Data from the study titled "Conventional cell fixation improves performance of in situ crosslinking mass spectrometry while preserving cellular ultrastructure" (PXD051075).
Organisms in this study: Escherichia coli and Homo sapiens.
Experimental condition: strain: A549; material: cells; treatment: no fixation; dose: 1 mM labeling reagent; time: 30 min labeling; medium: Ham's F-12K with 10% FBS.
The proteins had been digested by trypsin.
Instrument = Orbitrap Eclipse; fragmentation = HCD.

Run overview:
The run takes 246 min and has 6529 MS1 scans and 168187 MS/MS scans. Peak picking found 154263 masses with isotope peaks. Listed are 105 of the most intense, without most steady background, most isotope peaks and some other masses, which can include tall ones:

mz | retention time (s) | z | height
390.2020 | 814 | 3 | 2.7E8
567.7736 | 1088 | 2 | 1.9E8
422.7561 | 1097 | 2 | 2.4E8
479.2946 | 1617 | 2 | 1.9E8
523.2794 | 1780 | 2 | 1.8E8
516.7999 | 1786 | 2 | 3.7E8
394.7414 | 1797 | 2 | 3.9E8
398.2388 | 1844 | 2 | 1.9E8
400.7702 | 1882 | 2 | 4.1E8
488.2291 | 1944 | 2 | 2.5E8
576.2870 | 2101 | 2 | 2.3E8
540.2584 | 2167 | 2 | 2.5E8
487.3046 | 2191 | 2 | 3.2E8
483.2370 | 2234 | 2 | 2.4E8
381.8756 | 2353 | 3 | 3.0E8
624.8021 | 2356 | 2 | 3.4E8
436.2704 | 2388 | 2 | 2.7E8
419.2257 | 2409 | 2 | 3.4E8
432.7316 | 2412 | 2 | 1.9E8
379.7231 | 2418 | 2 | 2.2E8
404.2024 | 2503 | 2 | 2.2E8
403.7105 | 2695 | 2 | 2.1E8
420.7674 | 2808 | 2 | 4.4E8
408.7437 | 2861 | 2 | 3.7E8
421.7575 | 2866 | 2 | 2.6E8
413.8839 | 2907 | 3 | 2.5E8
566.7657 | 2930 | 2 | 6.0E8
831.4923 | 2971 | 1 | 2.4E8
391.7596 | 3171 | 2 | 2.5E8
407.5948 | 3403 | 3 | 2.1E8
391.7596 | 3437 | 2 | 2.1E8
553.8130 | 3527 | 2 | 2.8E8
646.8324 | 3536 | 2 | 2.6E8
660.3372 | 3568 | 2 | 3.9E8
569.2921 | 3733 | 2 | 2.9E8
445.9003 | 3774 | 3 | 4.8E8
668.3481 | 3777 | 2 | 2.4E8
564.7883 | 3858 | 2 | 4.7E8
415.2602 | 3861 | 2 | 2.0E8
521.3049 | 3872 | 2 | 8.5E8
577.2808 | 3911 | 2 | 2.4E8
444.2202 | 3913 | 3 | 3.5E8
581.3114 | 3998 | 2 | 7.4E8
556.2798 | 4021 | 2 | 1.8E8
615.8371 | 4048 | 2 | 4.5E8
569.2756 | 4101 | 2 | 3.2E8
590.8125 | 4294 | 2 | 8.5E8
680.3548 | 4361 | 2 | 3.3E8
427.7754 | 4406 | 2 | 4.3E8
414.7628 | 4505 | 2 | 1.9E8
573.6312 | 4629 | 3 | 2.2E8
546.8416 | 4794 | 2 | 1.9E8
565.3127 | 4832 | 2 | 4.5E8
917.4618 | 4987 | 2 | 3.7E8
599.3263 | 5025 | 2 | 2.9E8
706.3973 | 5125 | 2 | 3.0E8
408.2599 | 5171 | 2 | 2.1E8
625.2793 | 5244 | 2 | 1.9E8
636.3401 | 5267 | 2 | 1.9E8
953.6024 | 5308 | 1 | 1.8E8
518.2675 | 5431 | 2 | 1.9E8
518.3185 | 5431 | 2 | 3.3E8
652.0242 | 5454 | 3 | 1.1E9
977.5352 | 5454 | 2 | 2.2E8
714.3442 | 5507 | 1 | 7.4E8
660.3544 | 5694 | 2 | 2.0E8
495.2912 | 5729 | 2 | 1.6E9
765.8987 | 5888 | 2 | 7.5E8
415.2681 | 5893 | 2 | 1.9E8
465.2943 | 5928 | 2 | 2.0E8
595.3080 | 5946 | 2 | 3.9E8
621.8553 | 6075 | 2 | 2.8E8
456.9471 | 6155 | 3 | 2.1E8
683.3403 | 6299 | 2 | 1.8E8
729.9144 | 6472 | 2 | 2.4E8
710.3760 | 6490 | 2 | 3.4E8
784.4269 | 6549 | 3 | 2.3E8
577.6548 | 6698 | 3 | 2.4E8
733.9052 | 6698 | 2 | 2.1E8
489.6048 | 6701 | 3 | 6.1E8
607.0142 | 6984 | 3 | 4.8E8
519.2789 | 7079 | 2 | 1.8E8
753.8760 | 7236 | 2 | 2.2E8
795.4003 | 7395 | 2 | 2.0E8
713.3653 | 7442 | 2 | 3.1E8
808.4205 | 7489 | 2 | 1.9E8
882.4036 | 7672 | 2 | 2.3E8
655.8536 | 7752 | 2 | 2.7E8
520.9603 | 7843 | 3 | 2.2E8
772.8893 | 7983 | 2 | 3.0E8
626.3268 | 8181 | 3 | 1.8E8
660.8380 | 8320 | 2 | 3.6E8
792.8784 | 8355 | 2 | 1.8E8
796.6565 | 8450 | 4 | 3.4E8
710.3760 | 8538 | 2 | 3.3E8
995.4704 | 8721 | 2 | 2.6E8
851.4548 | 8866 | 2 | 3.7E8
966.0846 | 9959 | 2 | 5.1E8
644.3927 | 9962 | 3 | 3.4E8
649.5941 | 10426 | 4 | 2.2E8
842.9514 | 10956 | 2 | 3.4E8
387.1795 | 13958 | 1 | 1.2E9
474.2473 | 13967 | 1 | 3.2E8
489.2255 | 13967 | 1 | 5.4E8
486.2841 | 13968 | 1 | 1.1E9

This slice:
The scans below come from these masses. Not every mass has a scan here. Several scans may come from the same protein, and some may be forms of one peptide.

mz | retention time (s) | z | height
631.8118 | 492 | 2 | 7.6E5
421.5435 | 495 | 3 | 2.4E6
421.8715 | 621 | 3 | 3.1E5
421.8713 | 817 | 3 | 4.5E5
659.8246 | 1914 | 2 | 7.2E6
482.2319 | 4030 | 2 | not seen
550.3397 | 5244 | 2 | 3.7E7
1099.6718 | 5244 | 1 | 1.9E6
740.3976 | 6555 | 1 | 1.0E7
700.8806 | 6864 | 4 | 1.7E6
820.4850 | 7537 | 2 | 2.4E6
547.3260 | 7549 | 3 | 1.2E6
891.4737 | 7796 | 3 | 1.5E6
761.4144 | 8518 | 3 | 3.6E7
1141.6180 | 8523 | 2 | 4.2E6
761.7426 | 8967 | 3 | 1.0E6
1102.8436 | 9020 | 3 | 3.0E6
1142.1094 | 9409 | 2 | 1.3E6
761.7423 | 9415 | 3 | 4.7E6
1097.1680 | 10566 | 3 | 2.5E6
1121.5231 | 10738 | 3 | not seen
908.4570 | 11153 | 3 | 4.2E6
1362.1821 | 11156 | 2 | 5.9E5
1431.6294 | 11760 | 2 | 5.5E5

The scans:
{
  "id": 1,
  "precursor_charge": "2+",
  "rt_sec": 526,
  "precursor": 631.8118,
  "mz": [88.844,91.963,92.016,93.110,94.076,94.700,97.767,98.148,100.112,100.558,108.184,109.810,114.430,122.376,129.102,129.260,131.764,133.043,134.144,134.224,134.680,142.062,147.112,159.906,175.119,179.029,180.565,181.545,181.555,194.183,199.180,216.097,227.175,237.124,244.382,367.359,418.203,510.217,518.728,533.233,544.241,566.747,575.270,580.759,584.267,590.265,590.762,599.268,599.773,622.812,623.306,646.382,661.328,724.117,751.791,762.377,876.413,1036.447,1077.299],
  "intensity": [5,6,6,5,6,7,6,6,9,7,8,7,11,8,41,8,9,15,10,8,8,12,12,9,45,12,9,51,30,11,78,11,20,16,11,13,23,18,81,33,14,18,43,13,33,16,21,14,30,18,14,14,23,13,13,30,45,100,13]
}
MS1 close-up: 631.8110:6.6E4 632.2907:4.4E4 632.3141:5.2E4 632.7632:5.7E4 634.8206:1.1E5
Ranking:
1. IIC[+57.0215]NTKDNER, probability 99%
Identified fragments: 133.043 -> C(cam) immonium, 175.119 -> y1, 199.180 -> a2, 216.097 -> NT internal, 227.175 -> b2, 418.203 -> y3, 510.217 -> y8-NH3++, 518.728 -> y8++, 533.233 -> y4, 566.747 -> y9-NH3++, 575.270 -> y9++, 622.812 -> p-H2O++, 623.306 -> p-NH3++, 661.328 -> y5, 762.377 -> y6, 876.413 -> y7, 1036.447 -> y8

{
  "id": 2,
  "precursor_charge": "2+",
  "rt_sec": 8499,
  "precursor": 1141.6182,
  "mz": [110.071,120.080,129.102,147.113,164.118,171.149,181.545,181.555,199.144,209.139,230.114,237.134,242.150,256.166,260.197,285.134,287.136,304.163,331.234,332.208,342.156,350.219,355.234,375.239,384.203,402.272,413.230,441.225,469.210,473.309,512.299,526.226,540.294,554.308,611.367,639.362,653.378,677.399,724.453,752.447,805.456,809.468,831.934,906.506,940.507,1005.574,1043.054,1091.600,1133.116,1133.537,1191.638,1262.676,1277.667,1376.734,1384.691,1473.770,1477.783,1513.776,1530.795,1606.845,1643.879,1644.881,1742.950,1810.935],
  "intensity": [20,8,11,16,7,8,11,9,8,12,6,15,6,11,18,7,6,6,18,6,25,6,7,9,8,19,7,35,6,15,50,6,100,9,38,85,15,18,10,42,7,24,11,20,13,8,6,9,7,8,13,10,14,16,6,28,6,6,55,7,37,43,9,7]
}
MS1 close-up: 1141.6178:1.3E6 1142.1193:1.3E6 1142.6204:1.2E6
Ranking:
1. VVGFHVLGPNAGEVTQGFAAALK, probability 99%
Identified fragments: 110.071 -> H immonium, 120.080 -> F immonium, 129.102 -> y1-H2O, 147.113 -> y1, 171.149 -> a2, 199.144 -> b2, 209.139 -> HV-CO internal, 230.114 -> TQ internal, 237.134 -> HV internal, 256.166 -> b3, 260.197 -> y2, 285.134 -> FH internal, 287.136 -> TQG internal, 331.234 -> y3, 342.156 -> GFH internal, 350.219 -> HVL internal, 384.203 -> FHV internal, 402.272 -> y4, 441.225 -> VGFH internal, 473.309 -> y5, 512.299 -> a5, 540.294 -> b5, 611.367 -> a6, 639.362 -> b6, 677.399 -> y7, 724.453 -> a7, 752.447 -> b7, 805.456 -> y8, 809.468 -> b8, 831.934 -> b17++, 940.507 -> y19++, 1005.574 -> y10, 1091.600 -> b11, 1133.116 -> p-NH3++, 1191.638 -> y12, 1262.676 -> y13, 1277.667 -> b13, 1376.734 -> b14, 1473.770 -> y15, 1477.783 -> b15, 1513.776 -> y16-NH3, 1530.795 -> y16, 1643.879 -> y17, 1644.881 -> y17 M+1, 1742.950 -> y18

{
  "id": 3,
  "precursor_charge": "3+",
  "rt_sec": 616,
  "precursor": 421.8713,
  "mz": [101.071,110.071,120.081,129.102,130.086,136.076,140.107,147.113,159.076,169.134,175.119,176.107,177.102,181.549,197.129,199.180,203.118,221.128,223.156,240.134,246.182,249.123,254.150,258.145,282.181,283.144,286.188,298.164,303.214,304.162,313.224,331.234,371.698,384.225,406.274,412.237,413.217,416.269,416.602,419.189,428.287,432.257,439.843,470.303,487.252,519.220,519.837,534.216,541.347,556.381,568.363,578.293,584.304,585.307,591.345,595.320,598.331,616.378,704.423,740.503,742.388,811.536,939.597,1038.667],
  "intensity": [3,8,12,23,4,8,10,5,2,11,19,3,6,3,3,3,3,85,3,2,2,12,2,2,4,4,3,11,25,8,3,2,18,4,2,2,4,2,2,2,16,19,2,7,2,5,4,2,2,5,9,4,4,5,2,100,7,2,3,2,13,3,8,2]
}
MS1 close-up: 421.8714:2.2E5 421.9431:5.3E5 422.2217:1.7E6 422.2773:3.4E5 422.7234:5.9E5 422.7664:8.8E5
Relative to scan 1, this peptide measures about 0.98 Da heavier. The peaks in common include scan 1's y1. Moved by the same mass, divided by the ion's charge: that scan's y3 to 419.189, y4 to 534.216, y8++ to 519.220.
Ranking:
1. IIC[+57.0215]NTKDN[+0.9840]ER, probability 75%
Identified fragments: 175.119 -> y1, 199.180 -> a2, 304.162 -> y2, 419.189 -> y3, 519.220 -> y8++, 534.216 -> y4

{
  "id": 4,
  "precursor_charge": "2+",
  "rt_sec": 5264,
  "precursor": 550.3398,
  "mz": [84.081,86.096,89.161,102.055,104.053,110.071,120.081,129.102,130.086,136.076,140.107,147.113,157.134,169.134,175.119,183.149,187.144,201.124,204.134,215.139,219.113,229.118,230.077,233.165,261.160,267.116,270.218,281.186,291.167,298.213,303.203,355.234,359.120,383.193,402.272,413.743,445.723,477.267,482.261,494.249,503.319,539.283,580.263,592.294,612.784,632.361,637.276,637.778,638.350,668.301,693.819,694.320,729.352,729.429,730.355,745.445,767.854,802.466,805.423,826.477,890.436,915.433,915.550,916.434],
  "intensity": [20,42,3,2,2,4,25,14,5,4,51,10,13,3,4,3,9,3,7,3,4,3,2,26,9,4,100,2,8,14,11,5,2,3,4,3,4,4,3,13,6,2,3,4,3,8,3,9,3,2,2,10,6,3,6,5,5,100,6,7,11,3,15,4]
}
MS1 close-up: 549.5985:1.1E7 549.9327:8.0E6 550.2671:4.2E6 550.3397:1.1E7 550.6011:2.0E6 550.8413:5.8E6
Ranking:
1. K[+56.0262]IGLETVGVK, probability 90%
Identified fragments: 84.081 -> K-NH3 immonium, 86.096 -> L/I immonium, 102.055 -> E immonium, 129.102 -> y1-H2O, 130.086 -> y1-NH3, 147.113 -> y1, 157.134 -> a1, 201.124 -> TV internal, 270.218 -> a2, 281.186 -> b2-NH3, 298.213 -> b2, 303.203 -> y3, 355.234 -> b3, 402.272 -> y4, 503.319 -> y5, 632.361 -> y6, 745.445 -> y7, 802.466 -> y8, 915.550 -> y9

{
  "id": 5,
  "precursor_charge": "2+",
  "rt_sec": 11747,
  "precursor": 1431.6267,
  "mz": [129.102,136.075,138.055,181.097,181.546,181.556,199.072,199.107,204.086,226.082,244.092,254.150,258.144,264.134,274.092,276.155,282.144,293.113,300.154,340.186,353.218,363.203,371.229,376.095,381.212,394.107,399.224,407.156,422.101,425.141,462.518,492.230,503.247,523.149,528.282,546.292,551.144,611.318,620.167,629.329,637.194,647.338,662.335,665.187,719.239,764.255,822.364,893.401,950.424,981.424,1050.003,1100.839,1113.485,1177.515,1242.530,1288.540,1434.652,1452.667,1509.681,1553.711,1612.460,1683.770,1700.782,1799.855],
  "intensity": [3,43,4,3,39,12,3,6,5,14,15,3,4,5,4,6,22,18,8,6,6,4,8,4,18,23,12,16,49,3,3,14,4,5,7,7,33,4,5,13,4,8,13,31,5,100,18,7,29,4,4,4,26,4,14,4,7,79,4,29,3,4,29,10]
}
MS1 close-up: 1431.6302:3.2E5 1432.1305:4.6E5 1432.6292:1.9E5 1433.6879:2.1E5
Ranking:
1. C[+39.9949]DYENVPTTVFTPLEYGAC[+57.0215]GLSEEK, probability 70%
Identified fragments: 129.102 -> y1-H2O, 136.075 -> Y immonium, 181.097 -> PT-H2O internal, 199.107 -> PT internal, 226.082 -> EN-H2O internal, 244.092 -> EN internal, 258.144 -> y2-H2O, 276.155 -> y2, 282.144 -> PTT-H2O internal, 293.113 -> YE internal, 300.154 -> PTT internal, 340.186 -> PLE internal, 394.107 -> a3, 399.224 -> VPTT internal, 407.156 -> YEN internal, 422.101 -> b3, 492.230 -> y4, 503.247 -> PLEY internal, 523.149 -> a4, 546.292 -> PTTVF internal, 551.144 -> b4, 637.194 -> a5, 647.338 -> PTTVFT internal, 662.335 -> y6, 665.187 -> b5, 764.255 -> b6, 822.364 -> y7, 893.401 -> y8, 950.424 -> y9, 1050.003 -> y19++, 1113.485 -> y10, 1242.530 -> y11, 1434.652 -> y13-H2O, 1452.667 -> y13, 1553.711 -> y14, 1683.770 -> y15-NH3, 1700.782 -> y15, 1799.855 -> y16

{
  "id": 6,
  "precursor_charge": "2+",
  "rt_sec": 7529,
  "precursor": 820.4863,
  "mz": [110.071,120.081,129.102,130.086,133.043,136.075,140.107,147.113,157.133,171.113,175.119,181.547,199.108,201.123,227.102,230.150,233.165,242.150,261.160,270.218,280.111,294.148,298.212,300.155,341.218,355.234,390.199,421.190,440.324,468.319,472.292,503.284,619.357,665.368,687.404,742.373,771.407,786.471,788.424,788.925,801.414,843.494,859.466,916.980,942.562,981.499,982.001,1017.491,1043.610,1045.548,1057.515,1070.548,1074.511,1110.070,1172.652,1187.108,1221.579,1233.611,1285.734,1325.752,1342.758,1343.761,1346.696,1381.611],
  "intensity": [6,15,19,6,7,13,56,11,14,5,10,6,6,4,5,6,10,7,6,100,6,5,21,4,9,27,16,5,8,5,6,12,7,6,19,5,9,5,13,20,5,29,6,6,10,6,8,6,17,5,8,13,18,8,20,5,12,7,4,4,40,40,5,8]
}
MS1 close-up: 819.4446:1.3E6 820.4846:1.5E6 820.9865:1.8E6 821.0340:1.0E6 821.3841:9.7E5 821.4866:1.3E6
Relative to scan 4, the neutral mass is about 540.29 Da heavier. The peaks in common include scan 4's b2, b3 and y1. Moved by the same mass: scan 4's y3 to 843.494 (y7 here), y4 to 942.562 (y8 here), y5 to 1043.610 (y9 here), y6 to 1172.652 (y10 here), y7 to 1285.734 (y11 here).
Ranking:
1. K[+56.0262]IGLETVGVK[+56.0262]INEK, probability 90%
Identified fragments: 129.102 -> y1-H2O, 130.086 -> y1-NH3, 147.113 -> y1, 157.133 -> a1, 171.113 -> IG internal, 201.123 -> TV internal, 270.218 -> a2, 298.212 -> b2, 300.155 -> GLE internal, 341.218 -> GVK[+56.0262] internal, 355.234 -> b3, 390.199 -> y3, 440.324 -> a4, 468.319 -> b4, 503.284 -> y4, 687.404 -> y5, 786.471 -> y6, 843.494 -> y7, 942.562 -> y8, 1043.610 -> y9, 1172.652 -> y10, 1285.734 -> y11, 1342.758 -> y12, 1343.761 -> y12 M+1

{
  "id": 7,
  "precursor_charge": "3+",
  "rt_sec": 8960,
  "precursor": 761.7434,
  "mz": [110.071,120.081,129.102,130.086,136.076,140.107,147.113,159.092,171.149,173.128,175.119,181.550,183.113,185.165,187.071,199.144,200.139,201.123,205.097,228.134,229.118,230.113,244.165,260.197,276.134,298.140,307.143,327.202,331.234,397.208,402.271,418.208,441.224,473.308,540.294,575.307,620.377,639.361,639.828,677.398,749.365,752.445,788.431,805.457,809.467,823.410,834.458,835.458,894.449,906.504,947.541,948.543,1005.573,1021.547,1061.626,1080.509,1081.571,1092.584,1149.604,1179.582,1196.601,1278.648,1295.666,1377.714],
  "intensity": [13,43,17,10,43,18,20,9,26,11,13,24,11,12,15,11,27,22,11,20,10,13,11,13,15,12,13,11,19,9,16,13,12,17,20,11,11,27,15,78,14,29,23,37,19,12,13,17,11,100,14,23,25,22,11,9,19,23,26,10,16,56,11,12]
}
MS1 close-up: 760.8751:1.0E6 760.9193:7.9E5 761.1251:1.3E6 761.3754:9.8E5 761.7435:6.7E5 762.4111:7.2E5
Relative to scan 2, the neutral mass is about 0.99 Da heavier. The peaks in common include that scan's y1, y2, y3, y4, y5, y7, y8 and y10. Shifted by that mass: that scan's b11 to 1092.584, b13 to 1278.648, b14 to 1377.714.
Ranking:
1. VVGFHVLGPN[+0.9840]AGEVTQGFAAALK, probability 95%
Identified fragments: 110.071 -> H immonium, 120.081 -> F immonium, 129.102 -> y1-H2O, 130.086 -> y1-NH3, 147.113 -> y1, 171.149 -> a2, 173.128 -> VT-CO internal, 183.113 -> VT-H2O internal, 187.071 -> N[+0.9840]A internal, 199.144 -> b2, 201.123 -> VT internal, 205.097 -> GF internal, 229.118 -> EV internal, 230.113 -> TQ internal, 260.197 -> y2, 276.134 -> GFA internal, 327.202 -> AAAL internal, 331.234 -> y3, 402.271 -> y4, 441.224 -> VGFH internal, 473.308 -> y5, 540.294 -> b5, 575.307 -> b12++, 620.377 -> y6, 639.361 -> b6, 639.828 -> b13++, 677.398 -> y7, 752.445 -> b7, 788.431 -> y8-NH3, 805.457 -> y8, 809.467 -> b8, 1005.573 -> y10, 1021.547 -> b10, 1092.584 -> b11, 1149.604 -> b12, 1278.648 -> b13, 1377.714 -> b14

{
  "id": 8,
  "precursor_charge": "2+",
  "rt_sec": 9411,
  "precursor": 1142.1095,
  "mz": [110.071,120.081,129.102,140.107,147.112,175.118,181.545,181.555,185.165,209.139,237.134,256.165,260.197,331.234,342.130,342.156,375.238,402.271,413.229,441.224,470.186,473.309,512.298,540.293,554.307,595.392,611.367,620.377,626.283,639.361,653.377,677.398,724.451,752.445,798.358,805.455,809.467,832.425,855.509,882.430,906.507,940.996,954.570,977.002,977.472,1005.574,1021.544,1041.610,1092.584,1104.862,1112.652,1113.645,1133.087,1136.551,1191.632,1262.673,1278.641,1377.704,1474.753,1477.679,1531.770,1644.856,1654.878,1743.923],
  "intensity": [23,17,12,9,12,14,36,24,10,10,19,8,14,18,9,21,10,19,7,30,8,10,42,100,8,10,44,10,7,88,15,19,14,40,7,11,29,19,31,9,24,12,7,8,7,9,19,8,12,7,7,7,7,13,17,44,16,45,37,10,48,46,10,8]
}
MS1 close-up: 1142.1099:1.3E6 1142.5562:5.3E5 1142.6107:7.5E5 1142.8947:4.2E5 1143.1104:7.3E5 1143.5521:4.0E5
The same neutral mass as scan 7, at another charge, but 8 min later. Shared peaks include scan 7's y2, y3, y4, y5, y6, y7, y8 and y10.
Ranking:
1. VVGFHVLGPN[+0.9840]AGEVTQGFAAALK, probability 98%
Identified fragments: 110.071 -> H immonium, 120.081 -> F immonium, 129.102 -> y1-H2O, 147.112 -> y1, 209.139 -> HV-CO internal, 237.134 -> HV internal, 256.165 -> b3, 260.197 -> y2, 331.234 -> y3, 342.156 -> GFH internal, 402.271 -> y4, 441.224 -> VGFH internal, 470.186 -> PN[+0.9840]AGE internal, 473.309 -> y5, 512.298 -> a5, 540.293 -> b5, 611.367 -> a6, 620.377 -> y6, 639.361 -> b6, 677.398 -> y7, 724.451 -> a7, 752.445 -> b7, 805.455 -> y8, 809.467 -> b8, 832.425 -> b17++, 940.996 -> y19++, 977.002 -> b20++, 1005.574 -> y10, 1021.544 -> b10, 1092.584 -> b11, 1191.632 -> y12, 1262.673 -> y13, 1278.641 -> b13, 1377.704 -> b14, 1474.753 -> y15, 1531.770 -> y16, 1644.856 -> y17, 1743.923 -> y18

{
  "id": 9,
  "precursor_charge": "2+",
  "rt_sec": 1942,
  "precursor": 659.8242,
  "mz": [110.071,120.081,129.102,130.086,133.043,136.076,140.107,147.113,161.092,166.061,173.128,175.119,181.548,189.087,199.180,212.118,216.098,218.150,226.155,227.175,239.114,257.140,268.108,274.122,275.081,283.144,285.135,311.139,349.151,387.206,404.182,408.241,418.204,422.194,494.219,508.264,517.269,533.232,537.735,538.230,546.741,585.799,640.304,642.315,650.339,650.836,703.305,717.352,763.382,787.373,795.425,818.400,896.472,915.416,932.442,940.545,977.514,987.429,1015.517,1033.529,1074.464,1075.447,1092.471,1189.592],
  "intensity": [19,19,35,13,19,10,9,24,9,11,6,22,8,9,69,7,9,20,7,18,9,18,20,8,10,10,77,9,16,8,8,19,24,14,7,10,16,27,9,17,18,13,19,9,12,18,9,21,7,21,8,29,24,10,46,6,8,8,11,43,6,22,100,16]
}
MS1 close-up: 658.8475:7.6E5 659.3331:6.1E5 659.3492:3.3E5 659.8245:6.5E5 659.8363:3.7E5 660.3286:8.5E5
Compared with scan 1, the neutral mass is about 56.02 Da heavier. Recurring here: scan 1's b2, y1, y3 and y4. Moved by the same mass, divided by the ion's charge: that scan's y5 to 717.352, y6 to 818.400, y7 to 932.442, y8 to 1092.471, y8++ to 546.741.
Ranking:
1. IIC[+57.0215]NTK[+56.0262]DNER, probability 90%
Identified fragments: 133.043 -> C(cam) immonium, 175.119 -> y1, 199.180 -> a2, 227.175 -> b2, 387.206 -> b3, 418.204 -> y3, 533.232 -> y4, 537.735 -> y8-H2O++, 538.230 -> y8-NH3++, 546.741 -> y8++, 717.352 -> y5, 818.400 -> y6, 915.416 -> y7-NH3, 932.442 -> y7, 1074.464 -> y8-H2O, 1075.447 -> y8-NH3, 1092.471 -> y8

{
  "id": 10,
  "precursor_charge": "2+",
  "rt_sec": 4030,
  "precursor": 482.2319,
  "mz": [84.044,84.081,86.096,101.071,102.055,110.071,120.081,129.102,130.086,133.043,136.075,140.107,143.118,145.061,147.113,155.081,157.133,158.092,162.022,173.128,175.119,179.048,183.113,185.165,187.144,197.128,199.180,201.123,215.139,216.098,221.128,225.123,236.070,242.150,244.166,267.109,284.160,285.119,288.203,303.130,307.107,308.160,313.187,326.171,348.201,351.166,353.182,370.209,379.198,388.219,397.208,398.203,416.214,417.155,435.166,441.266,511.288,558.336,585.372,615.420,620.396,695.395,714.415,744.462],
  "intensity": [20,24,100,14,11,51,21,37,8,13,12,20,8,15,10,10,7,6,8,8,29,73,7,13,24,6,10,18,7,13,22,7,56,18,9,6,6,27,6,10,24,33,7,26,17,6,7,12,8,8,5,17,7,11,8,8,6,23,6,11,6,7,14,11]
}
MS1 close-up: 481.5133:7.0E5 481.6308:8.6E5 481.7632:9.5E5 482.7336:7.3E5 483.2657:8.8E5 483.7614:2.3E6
Ranking:
1. SGASILQAGC[+57.0215], probability 99%
Identified fragments: 84.044 -> Q-NH3 immonium, 86.096 -> L/I immonium, 101.071 -> Q immonium, 133.043 -> C(cam) immonium, 145.061 -> b2, 179.048 -> y1, 216.098 -> b3, 236.070 -> y2, 285.119 -> b4-H2O, 303.130 -> b4, 307.107 -> y3, 313.187 -> LQA internal, 370.209 -> LQAG internal, 388.219 -> a5, 398.203 -> b5-H2O, 416.214 -> b5, 417.155 -> y4-H2O, 435.166 -> y4, 511.288 -> b6-H2O

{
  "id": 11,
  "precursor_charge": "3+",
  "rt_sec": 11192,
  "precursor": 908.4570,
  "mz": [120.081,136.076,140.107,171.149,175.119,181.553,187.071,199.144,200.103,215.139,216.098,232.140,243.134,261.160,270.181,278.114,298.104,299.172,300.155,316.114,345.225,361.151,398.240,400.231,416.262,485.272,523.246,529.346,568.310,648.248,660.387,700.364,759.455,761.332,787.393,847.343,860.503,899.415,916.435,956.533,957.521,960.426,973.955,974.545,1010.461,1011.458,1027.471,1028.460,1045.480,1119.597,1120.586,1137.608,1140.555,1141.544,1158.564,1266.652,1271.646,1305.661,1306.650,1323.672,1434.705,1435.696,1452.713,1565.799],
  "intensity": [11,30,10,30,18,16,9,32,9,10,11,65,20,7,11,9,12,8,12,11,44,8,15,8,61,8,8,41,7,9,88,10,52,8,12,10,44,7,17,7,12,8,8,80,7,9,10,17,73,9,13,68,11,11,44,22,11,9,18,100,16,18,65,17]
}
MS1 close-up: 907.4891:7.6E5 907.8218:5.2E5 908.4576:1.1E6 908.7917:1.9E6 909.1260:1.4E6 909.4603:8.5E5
Ranking:
1. VVAQSTNSEEIIEGEYNTVMLAIGR, probability 99%
Identified fragments: 136.076 -> Y immonium, 171.149 -> a2, 175.119 -> y1, 187.071 -> EG internal, 199.144 -> b2, 200.103 -> AQ internal, 215.139 -> EI-CO internal, 216.098 -> QS internal, 232.140 -> y2, 243.134 -> EI internal, 270.181 -> b3, 278.114 -> YN internal, 298.104 -> EGE-H2O internal, 299.172 -> VAQ internal, 300.155 -> IEG internal, 316.114 -> EGE internal, 345.225 -> y3, 398.240 -> b4, 416.262 -> y4, 485.272 -> b5, 529.346 -> y5, 568.310 -> b6-H2O, 660.387 -> y6, 700.364 -> b7, 759.455 -> y7, 787.393 -> b8, 860.503 -> y8, 899.415 -> b9-NH3, 916.435 -> b9, 956.533 -> y9-H2O, 957.521 -> y9-NH3, 974.545 -> y9, 1027.471 -> b10-H2O, 1028.460 -> b10-NH3, 1045.480 -> b10, 1119.597 -> y10-H2O, 1120.586 -> y10-NH3, 1137.608 -> y10, 1140.555 -> b11-H2O, 1141.544 -> b11-NH3, 1158.564 -> b11, 1266.652 -> y11, 1271.646 -> b12, 1305.661 -> y12-H2O, 1306.650 -> y12-NH3, 1323.672 -> y12, 1434.705 -> y13-H2O, 1435.696 -> y13-NH3, 1452.713 -> y13, 1565.799 -> y14

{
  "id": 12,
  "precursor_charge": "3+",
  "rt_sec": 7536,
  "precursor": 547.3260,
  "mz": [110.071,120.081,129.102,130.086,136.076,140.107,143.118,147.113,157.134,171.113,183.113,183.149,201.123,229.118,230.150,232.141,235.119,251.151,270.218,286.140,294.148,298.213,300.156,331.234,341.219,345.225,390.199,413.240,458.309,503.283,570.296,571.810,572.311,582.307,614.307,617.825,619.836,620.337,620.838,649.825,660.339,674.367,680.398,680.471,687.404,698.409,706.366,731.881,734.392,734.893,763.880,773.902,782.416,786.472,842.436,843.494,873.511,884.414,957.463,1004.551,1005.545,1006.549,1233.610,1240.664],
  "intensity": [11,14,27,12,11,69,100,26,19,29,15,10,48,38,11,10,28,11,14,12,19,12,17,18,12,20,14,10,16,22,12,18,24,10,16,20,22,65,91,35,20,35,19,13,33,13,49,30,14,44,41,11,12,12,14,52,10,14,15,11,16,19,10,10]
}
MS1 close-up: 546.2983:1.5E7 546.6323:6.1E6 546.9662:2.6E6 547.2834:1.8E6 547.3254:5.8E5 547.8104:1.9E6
The same neutral mass as scan 6, at another charge and at about the same time. Recurring here: scan 6's b2, y1, y3, y4, y5, y6 and y7.
Ranking:
1. K[+56.0262]IGLETVGVK[+56.0262]INEK, probability 90%
Identified fragments: 129.102 -> y1-H2O, 130.086 -> y1-NH3, 147.113 -> y1, 157.134 -> a1, 270.218 -> a2, 298.213 -> b2, 390.199 -> y3, 503.283 -> y4, 680.398 -> b6-H2O, 687.404 -> y5, 698.409 -> b6, 786.472 -> y6, 843.494 -> y7

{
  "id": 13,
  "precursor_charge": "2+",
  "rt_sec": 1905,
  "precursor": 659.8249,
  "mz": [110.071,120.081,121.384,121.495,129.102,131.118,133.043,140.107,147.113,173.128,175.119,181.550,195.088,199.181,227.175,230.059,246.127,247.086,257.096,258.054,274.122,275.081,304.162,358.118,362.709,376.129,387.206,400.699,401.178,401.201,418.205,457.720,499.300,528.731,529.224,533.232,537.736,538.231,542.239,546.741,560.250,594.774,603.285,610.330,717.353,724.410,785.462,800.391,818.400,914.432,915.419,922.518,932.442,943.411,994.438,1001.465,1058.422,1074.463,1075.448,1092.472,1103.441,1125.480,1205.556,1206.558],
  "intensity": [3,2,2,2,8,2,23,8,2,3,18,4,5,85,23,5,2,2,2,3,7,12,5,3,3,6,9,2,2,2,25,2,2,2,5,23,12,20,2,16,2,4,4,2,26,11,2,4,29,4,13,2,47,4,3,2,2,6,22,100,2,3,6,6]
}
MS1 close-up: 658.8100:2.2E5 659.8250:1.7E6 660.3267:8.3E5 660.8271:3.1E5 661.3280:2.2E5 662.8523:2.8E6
Same precursor as scan 9. Recurring here: that scan's y1, y3, y4, y5, y6, y7, y8 and y8++.
Ranking:
1. IIC[+57.0215]NTK[+56.0262]DNER, probability 90%
Identified fragments: 133.043 -> C(cam) immonium, 175.119 -> y1, 199.181 -> a2, 227.175 -> b2, 246.127 -> IC[+57.0215]-CO internal, 247.086 -> C[+57.0215]N-CO internal, 274.122 -> IC[+57.0215] internal, 275.081 -> C[+57.0215]N internal, 304.162 -> y2, 358.118 -> C[+57.0215]NT-H2O internal, 376.129 -> C[+57.0215]NT internal, 387.206 -> b3, 400.699 -> y6-H2O++, 401.178 -> y3-NH3, 401.201 -> TK[+56.0262]D internal, 418.205 -> y3, 457.720 -> y7-H2O++, 533.232 -> y4, 537.736 -> y8-H2O++, 538.231 -> y8-NH3++, 546.741 -> y8++, 560.250 -> C[+57.0215]NTK[+56.0262] internal, 594.774 -> y9-NH3++, 603.285 -> y9++, 717.353 -> y5, 800.391 -> y6-H2O, 818.400 -> y6, 914.432 -> y7-H2O, 915.419 -> y7-NH3, 932.442 -> y7, 1074.463 -> y8-H2O, 1075.448 -> y8-NH3, 1092.472 -> y8, 1205.556 -> y9, 1206.558 -> y9 M+1

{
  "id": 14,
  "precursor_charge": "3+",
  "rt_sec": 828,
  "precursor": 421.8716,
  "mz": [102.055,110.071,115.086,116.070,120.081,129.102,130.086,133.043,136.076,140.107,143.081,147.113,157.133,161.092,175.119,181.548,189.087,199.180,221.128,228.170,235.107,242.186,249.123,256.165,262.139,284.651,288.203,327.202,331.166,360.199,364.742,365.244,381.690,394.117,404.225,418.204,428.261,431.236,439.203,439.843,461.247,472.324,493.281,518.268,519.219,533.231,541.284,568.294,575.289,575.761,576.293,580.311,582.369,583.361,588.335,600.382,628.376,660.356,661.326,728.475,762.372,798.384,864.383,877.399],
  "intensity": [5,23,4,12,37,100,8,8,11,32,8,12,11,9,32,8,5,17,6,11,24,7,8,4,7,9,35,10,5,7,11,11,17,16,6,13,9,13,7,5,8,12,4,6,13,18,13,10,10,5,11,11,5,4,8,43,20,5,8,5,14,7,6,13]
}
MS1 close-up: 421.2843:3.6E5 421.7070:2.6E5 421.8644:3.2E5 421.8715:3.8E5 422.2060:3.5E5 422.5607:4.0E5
Relative to scan 1, this peptide measures about 0.98 Da heavier. The peaks in common include that scan's y1, y3, y4, y5 and y6. Shifted by that mass, divided by the ion's charge: that scan's y7 to 877.399, y8++ to 519.219, y9++ to 575.761.
Ranking:
1. IIC[+57.0215]N[+0.9840]TKDNER, probability 99%
Identified fragments: 102.055 -> E immonium, 133.043 -> C(cam) immonium, 175.119 -> y1, 199.180 -> a2, 331.166 -> y5++, 381.690 -> y6++, 418.204 -> y3, 439.203 -> y7++, 519.219 -> y8++, 533.231 -> y4, 575.761 -> y9++, 661.326 -> y5, 762.372 -> y6, 877.399 -> y7

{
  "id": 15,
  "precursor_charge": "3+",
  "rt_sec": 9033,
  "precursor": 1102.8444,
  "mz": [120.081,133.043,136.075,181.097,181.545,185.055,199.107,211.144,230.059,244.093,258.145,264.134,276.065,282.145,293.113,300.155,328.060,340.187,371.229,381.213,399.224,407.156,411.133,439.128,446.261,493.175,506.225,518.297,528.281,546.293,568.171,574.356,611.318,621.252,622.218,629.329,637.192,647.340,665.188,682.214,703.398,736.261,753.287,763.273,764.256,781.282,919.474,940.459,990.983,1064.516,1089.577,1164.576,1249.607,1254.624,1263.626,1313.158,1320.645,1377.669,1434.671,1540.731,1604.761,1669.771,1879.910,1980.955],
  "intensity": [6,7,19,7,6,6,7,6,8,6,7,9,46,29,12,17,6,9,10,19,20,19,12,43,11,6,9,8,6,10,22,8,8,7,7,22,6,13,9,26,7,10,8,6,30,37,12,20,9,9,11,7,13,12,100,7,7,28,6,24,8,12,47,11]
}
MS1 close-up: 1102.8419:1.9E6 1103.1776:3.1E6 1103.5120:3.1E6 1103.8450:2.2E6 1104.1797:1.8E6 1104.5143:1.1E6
Ranking:
1. C[+57.0215]DYENVPTTVFTPLEYGAC[+57.0215]GLSEEKAVEK, probability 99%
Identified fragments: 120.081 -> F immonium, 133.043 -> a1, 136.075 -> Y immonium, 181.097 -> PT-H2O internal, 199.107 -> PT internal, 211.144 -> PL internal, 244.093 -> EN internal, 258.145 -> y2-H2O, 276.065 -> b2, 282.145 -> PTT-H2O internal, 293.113 -> YE internal, 300.155 -> PTT internal, 340.187 -> PLE internal, 399.224 -> VPTT internal, 407.156 -> YEN internal, 411.133 -> a3, 439.128 -> b3, 446.261 -> y4, 506.225 -> YENV internal, 546.293 -> PTTVF internal, 568.171 -> b4, 574.356 -> y5, 647.340 -> PTTVFT internal, 665.188 -> b5-NH3, 682.214 -> b5, 703.398 -> y6, 753.287 -> a6, 763.273 -> b6-H2O, 764.256 -> b6-NH3, 781.282 -> b6, 919.474 -> y8, 940.459 -> y17++, 990.983 -> y18++, 1064.516 -> y19++, 1089.577 -> y10, 1164.576 -> y21++, 1249.607 -> y11, 1254.624 -> y23-H2O++, 1263.626 -> y23++, 1313.158 -> y24++, 1320.645 -> y12, 1377.669 -> y13, 1540.731 -> y14, 1669.771 -> y15, 1879.910 -> y17, 1980.955 -> y18

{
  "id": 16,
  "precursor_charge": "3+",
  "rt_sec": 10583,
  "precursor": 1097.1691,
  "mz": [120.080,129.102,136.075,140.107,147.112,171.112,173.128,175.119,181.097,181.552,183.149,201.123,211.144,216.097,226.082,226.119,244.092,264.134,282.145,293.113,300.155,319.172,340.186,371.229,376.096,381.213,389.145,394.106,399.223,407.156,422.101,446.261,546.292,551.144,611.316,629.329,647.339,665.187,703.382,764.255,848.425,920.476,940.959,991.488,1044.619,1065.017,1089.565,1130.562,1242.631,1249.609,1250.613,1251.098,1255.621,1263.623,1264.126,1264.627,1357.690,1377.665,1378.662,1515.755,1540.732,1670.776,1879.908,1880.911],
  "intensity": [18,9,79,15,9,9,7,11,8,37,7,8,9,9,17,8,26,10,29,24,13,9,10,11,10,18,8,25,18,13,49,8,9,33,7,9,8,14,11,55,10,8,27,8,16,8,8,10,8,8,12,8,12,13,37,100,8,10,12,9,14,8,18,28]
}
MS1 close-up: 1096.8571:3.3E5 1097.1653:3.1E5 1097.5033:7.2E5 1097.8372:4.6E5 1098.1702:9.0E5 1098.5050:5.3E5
Ranking:
1. C[+39.9949]DYENVPTTVFTPLEYGAC[+57.0215]GLSEEKAVEK, probability 40%
Identified fragments: 120.080 -> F immonium, 129.102 -> y1-H2O, 136.075 -> Y immonium, 147.112 -> y1, 282.145 -> PTT-H2O internal, 300.155 -> PTT internal, 340.186 -> PLE internal, 389.145 -> YEN-H2O internal, 394.106 -> a3, 399.223 -> VPTT internal, 407.156 -> YEN internal, 422.101 -> b3, 446.261 -> y4, 546.292 -> PTTVF internal, 551.144 -> b4, 647.339 -> PTTVFT internal, 665.187 -> b5, 764.255 -> b6, 1249.609 -> y11, 1250.613 -> y11 M+1, 1263.623 -> y23++, 1264.126 -> y23++ M+1, 1264.627 -> y23++ M+2, 1377.665 -> y13, 1378.662 -> y13 M+1, 1540.732 -> y14, 1879.908 -> y17, 1880.911 -> y17 M+1

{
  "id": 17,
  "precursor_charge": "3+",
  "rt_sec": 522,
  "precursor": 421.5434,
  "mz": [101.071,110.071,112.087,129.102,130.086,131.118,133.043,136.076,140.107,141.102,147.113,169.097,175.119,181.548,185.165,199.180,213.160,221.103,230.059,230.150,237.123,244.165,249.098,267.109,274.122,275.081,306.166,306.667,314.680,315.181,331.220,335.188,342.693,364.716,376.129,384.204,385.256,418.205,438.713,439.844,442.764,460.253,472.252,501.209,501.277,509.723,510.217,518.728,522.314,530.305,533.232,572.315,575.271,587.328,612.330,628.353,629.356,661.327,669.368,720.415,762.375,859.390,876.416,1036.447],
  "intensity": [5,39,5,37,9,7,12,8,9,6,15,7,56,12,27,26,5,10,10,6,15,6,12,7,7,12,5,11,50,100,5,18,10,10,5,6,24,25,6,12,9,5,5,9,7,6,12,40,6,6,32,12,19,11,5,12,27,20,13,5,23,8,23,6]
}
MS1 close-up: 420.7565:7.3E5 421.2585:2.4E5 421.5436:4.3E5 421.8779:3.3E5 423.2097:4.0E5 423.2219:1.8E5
Same neutral mass as scan 1, at another charge and at about the same time. Recurring here: that scan's y3, y4, y5, y6, y7, y8, y8++ and y9++.
Ranking:
1. IIC[+57.0215]NTKDNER, probability 99%
Identified fragments: 112.087 -> R-NH3 immonium, 133.043 -> C(cam) immonium, 175.119 -> y1, 199.180 -> a2, 376.129 -> C[+57.0215]NT internal, 418.205 -> y3, 438.713 -> y7++, 509.723 -> y8-H2O++, 510.217 -> y8-NH3++, 518.728 -> y8++, 533.232 -> y4, 575.271 -> y9++, 661.327 -> y5, 762.375 -> y6, 859.390 -> y7-NH3, 876.416 -> y7, 1036.447 -> y8

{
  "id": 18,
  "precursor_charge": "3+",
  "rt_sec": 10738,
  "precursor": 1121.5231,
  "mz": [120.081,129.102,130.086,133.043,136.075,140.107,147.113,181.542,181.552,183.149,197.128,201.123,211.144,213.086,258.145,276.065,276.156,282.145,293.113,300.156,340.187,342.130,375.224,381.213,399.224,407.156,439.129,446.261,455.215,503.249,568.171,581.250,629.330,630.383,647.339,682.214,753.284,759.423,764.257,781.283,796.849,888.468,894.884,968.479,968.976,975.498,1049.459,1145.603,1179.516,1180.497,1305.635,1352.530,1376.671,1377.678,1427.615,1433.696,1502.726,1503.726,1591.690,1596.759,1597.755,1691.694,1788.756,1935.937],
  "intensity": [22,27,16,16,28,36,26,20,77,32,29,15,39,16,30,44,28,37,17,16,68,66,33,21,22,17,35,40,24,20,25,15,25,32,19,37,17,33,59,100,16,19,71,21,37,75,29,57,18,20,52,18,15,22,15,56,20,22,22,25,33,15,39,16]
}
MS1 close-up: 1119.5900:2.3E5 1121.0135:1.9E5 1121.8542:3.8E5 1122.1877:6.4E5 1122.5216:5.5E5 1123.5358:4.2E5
Relative to scan 15, this peptide measures about 56.04 Da heavier. Recurring here: scan 15's b2, b3, b4, b5, b6 and y4. Moved by the same mass: scan 15's y5 to 630.383, y6 to 759.423, y8 to 975.498, y10 to 1145.603, y11 to 1305.635.
Ranking:
1. C[+57.0215]DYENVPTTVFTPLEYGAC[+57.0215]GLSEEK[+56.0262]AVEK, probability 90%
Identified fragments: 120.081 -> F immonium, 129.102 -> y1-H2O, 130.086 -> y1-NH3, 133.043 -> a1, 136.075 -> Y immonium, 147.113 -> y1, 183.149 -> PL-CO internal, 197.128 -> VP internal, 201.123 -> TV internal, 211.144 -> PL internal, 258.145 -> y2-H2O, 276.065 -> b2, 276.156 -> y2, 282.145 -> PTT-H2O internal, 293.113 -> YE internal, 300.156 -> PTT internal, 340.187 -> PLE internal, 375.224 -> y3, 399.224 -> VPTT internal, 407.156 -> YEN internal, 439.129 -> b3, 446.261 -> y4, 503.249 -> PLEY internal, 568.171 -> b4, 630.383 -> y5, 647.339 -> PTTVFT internal, 682.214 -> b5, 753.284 -> a6, 759.423 -> y6, 764.257 -> b6-NH3, 781.283 -> b6, 888.468 -> y7, 968.479 -> y17++, 968.976 -> y17++ M+1, 975.498 -> y8, 1145.603 -> y10, 1305.635 -> y11, 1376.671 -> y12, 1377.678 -> y12 M+1, 1427.615 -> b12, 1433.696 -> y13, 1596.759 -> y14, 1597.755 -> y14 M+1, 1935.937 -> y17

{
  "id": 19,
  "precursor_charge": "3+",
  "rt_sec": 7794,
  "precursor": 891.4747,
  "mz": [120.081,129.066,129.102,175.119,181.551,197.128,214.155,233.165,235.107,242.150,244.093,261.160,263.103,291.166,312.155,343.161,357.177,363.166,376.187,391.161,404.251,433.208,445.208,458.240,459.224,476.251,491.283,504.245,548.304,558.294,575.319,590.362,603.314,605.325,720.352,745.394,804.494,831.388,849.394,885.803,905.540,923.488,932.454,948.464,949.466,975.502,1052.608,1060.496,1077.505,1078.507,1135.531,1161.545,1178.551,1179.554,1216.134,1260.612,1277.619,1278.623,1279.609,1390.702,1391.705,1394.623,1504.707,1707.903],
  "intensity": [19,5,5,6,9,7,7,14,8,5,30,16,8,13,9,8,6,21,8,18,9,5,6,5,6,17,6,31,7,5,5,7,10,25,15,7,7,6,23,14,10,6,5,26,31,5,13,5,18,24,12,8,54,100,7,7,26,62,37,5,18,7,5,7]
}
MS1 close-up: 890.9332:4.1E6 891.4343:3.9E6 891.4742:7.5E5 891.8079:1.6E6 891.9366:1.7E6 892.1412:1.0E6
Ranking:
1. QLDSTIGIHPVC[+57.0215]AEVFTTLSVTKR, probability 90%
Identified fragments: 120.081 -> F immonium, 175.119 -> y1, 214.155 -> a2, 242.150 -> b2, 357.177 -> b3, 590.362 -> y5, 804.494 -> y7, 885.803 -> p-NH3+++, 905.540 -> y8, 1052.608 -> y9, 1216.134 -> y22++, 1504.707 -> b14-NH3, 1707.903 -> y15

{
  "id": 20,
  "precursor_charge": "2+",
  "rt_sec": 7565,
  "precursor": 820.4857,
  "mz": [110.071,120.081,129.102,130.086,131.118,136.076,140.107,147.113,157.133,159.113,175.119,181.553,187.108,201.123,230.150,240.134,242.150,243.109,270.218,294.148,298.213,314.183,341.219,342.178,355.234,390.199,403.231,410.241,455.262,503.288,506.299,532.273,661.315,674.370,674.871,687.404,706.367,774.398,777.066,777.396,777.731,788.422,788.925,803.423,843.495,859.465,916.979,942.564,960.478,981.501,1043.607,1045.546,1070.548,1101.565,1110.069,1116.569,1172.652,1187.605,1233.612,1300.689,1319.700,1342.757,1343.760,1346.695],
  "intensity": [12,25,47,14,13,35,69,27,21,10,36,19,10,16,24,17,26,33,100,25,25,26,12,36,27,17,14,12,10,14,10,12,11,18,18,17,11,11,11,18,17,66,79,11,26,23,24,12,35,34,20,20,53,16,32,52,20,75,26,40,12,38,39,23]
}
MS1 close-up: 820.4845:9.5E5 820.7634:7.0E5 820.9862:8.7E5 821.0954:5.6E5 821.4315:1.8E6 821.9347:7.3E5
The same neutral mass as scan 12, in a different charge state and at about the same time. Shared peaks include scan 12's b2, y1, y3, y4, y5 and y7.
Ranking:
1. K[+56.0262]IGLETVGVK[+56.0262]INEK, probability 90%
Identified fragments: 129.102 -> y1-H2O, 130.086 -> y1-NH3, 147.113 -> y1, 157.133 -> a1, 270.218 -> a2, 298.213 -> b2, 341.219 -> GVK[+56.0262] internal, 355.234 -> b3, 390.199 -> y3, 503.288 -> y4, 687.404 -> y5, 843.495 -> y7, 942.564 -> y8, 1043.607 -> y9, 1172.652 -> y10, 1342.757 -> y12, 1343.760 -> y12 M+1

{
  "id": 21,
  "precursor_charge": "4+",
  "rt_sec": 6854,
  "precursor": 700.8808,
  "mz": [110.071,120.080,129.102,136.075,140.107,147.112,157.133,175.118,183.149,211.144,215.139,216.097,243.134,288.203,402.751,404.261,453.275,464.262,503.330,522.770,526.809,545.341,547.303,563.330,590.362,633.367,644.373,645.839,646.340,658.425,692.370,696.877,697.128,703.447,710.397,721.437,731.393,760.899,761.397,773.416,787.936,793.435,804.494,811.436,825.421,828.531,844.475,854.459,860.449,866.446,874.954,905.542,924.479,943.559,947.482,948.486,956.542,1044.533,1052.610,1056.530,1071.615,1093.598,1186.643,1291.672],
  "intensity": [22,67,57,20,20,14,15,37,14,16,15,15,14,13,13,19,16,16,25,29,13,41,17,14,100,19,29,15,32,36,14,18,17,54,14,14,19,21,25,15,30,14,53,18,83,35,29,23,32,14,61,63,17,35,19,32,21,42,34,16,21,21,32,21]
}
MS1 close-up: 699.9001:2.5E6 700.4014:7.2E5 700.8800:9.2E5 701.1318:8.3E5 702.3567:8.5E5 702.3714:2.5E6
Compared with scan 19, the neutral mass is about 128.09 Da heavier. Recurring here: that scan's y1, y5, y7, y8 and y9.
Ranking:
1. KQLDSTIGIHPVC[+57.0215]AEVFTTLSVTKR, probability 99%
Identified fragments: 110.071 -> H immonium, 120.080 -> b2-H2O++, 175.118 -> y1, 215.139 -> TI internal, 402.751 -> y7++, 404.261 -> y3, 453.275 -> y8++, 503.330 -> y4, 526.809 -> y9++, 547.303 -> b10++, 590.362 -> y5, 703.447 -> y6, 760.899 -> b14++, 761.397 -> b14++ M+1, 804.494 -> y7, 825.421 -> b15++, 854.459 -> y15++, 866.446 -> b16-NH3++, 874.954 -> b16++, 905.542 -> y8, 948.486 -> b17++, 956.542 -> b9, 1052.610 -> y9, 1093.598 -> b10

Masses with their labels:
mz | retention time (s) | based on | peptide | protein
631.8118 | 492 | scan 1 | IIC[+57.0215]NTKDNER | TXNRD1
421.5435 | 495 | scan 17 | IIC[+57.0215]NTKDNER | TXNRD1
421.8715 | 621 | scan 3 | IIC[+57.0215]NTKDN[+0.9840]ER (uncertain) | TXNRD1, if the peptide is right
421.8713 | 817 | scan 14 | IIC[+57.0215]N[+0.9840]TKDNER | TXNRD1
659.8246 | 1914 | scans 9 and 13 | IIC[+57.0215]NTK[+56.0262]DNER | TXNRD1
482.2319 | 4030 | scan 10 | SGASILQAGC[+57.0215] | TXNRD1
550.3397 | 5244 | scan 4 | K[+56.0262]IGLETVGVK | TXNRD1
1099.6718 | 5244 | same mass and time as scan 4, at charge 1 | K[+56.0262]IGLETVGVK | TXNRD1
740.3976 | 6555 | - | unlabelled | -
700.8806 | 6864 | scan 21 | KQLDSTIGIHPVC[+57.0215]AEVFTTLSVTKR | TXNRD1
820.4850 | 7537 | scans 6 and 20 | K[+56.0262]IGLETVGVK[+56.0262]INEK | TXNRD1
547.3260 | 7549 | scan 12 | K[+56.0262]IGLETVGVK[+56.0262]INEK | TXNRD1
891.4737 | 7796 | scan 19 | QLDSTIGIHPVC[+57.0215]AEVFTTLSVTKR | TXNRD1
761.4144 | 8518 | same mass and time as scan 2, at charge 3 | VVGFHVLGPNAGEVTQGFAAALK | TXNRD1
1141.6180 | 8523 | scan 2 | VVGFHVLGPNAGEVTQGFAAALK | TXNRD1
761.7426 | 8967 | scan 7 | VVGFHVLGPN[+0.9840]AGEVTQGFAAALK | TXNRD1
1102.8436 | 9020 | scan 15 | C[+57.0215]DYENVPTTVFTPLEYGAC[+57.0215]GLSEEKAVEK | TXNRD1
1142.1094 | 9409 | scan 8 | VVGFHVLGPN[+0.9840]AGEVTQGFAAALK | TXNRD1
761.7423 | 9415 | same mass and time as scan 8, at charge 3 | VVGFHVLGPN[+0.9840]AGEVTQGFAAALK | TXNRD1
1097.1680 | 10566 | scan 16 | C[+39.9949]DYENVPTTVFTPLEYGAC[+57.0215]GLSEEKAVEK (only a guess) | TXNRD1, if the peptide is right
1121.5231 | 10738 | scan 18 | C[+57.0215]DYENVPTTVFTPLEYGAC[+57.0215]GLSEEK[+56.0262]AVEK | TXNRD1
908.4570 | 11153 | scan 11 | VVAQSTNSEEIIEGEYNTVMLAIGR | TXNRD1
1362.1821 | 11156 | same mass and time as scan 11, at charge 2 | VVAQSTNSEEIIEGEYNTVMLAIGR | TXNRD1
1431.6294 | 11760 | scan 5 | C[+39.9949]DYENVPTTVFTPLEYGAC[+57.0215]GLSEEK (uncertain) | TXNRD1, if the peptide is right

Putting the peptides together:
- Scans 1, 2, 4, 6, 7, 8, 9, 10, 11, 12, 13, 14, 15, 17, 18, 19, 20 and 21: 9 peptides of Thioredoxin reductase 1, cytoplasmic (TXNRD1, Q16881). These scans cover residues 419-443, 449-462, 515-543, 575-607 and 613-647 of its 649 residues. Scans 3, 5 and 16 may belong here too.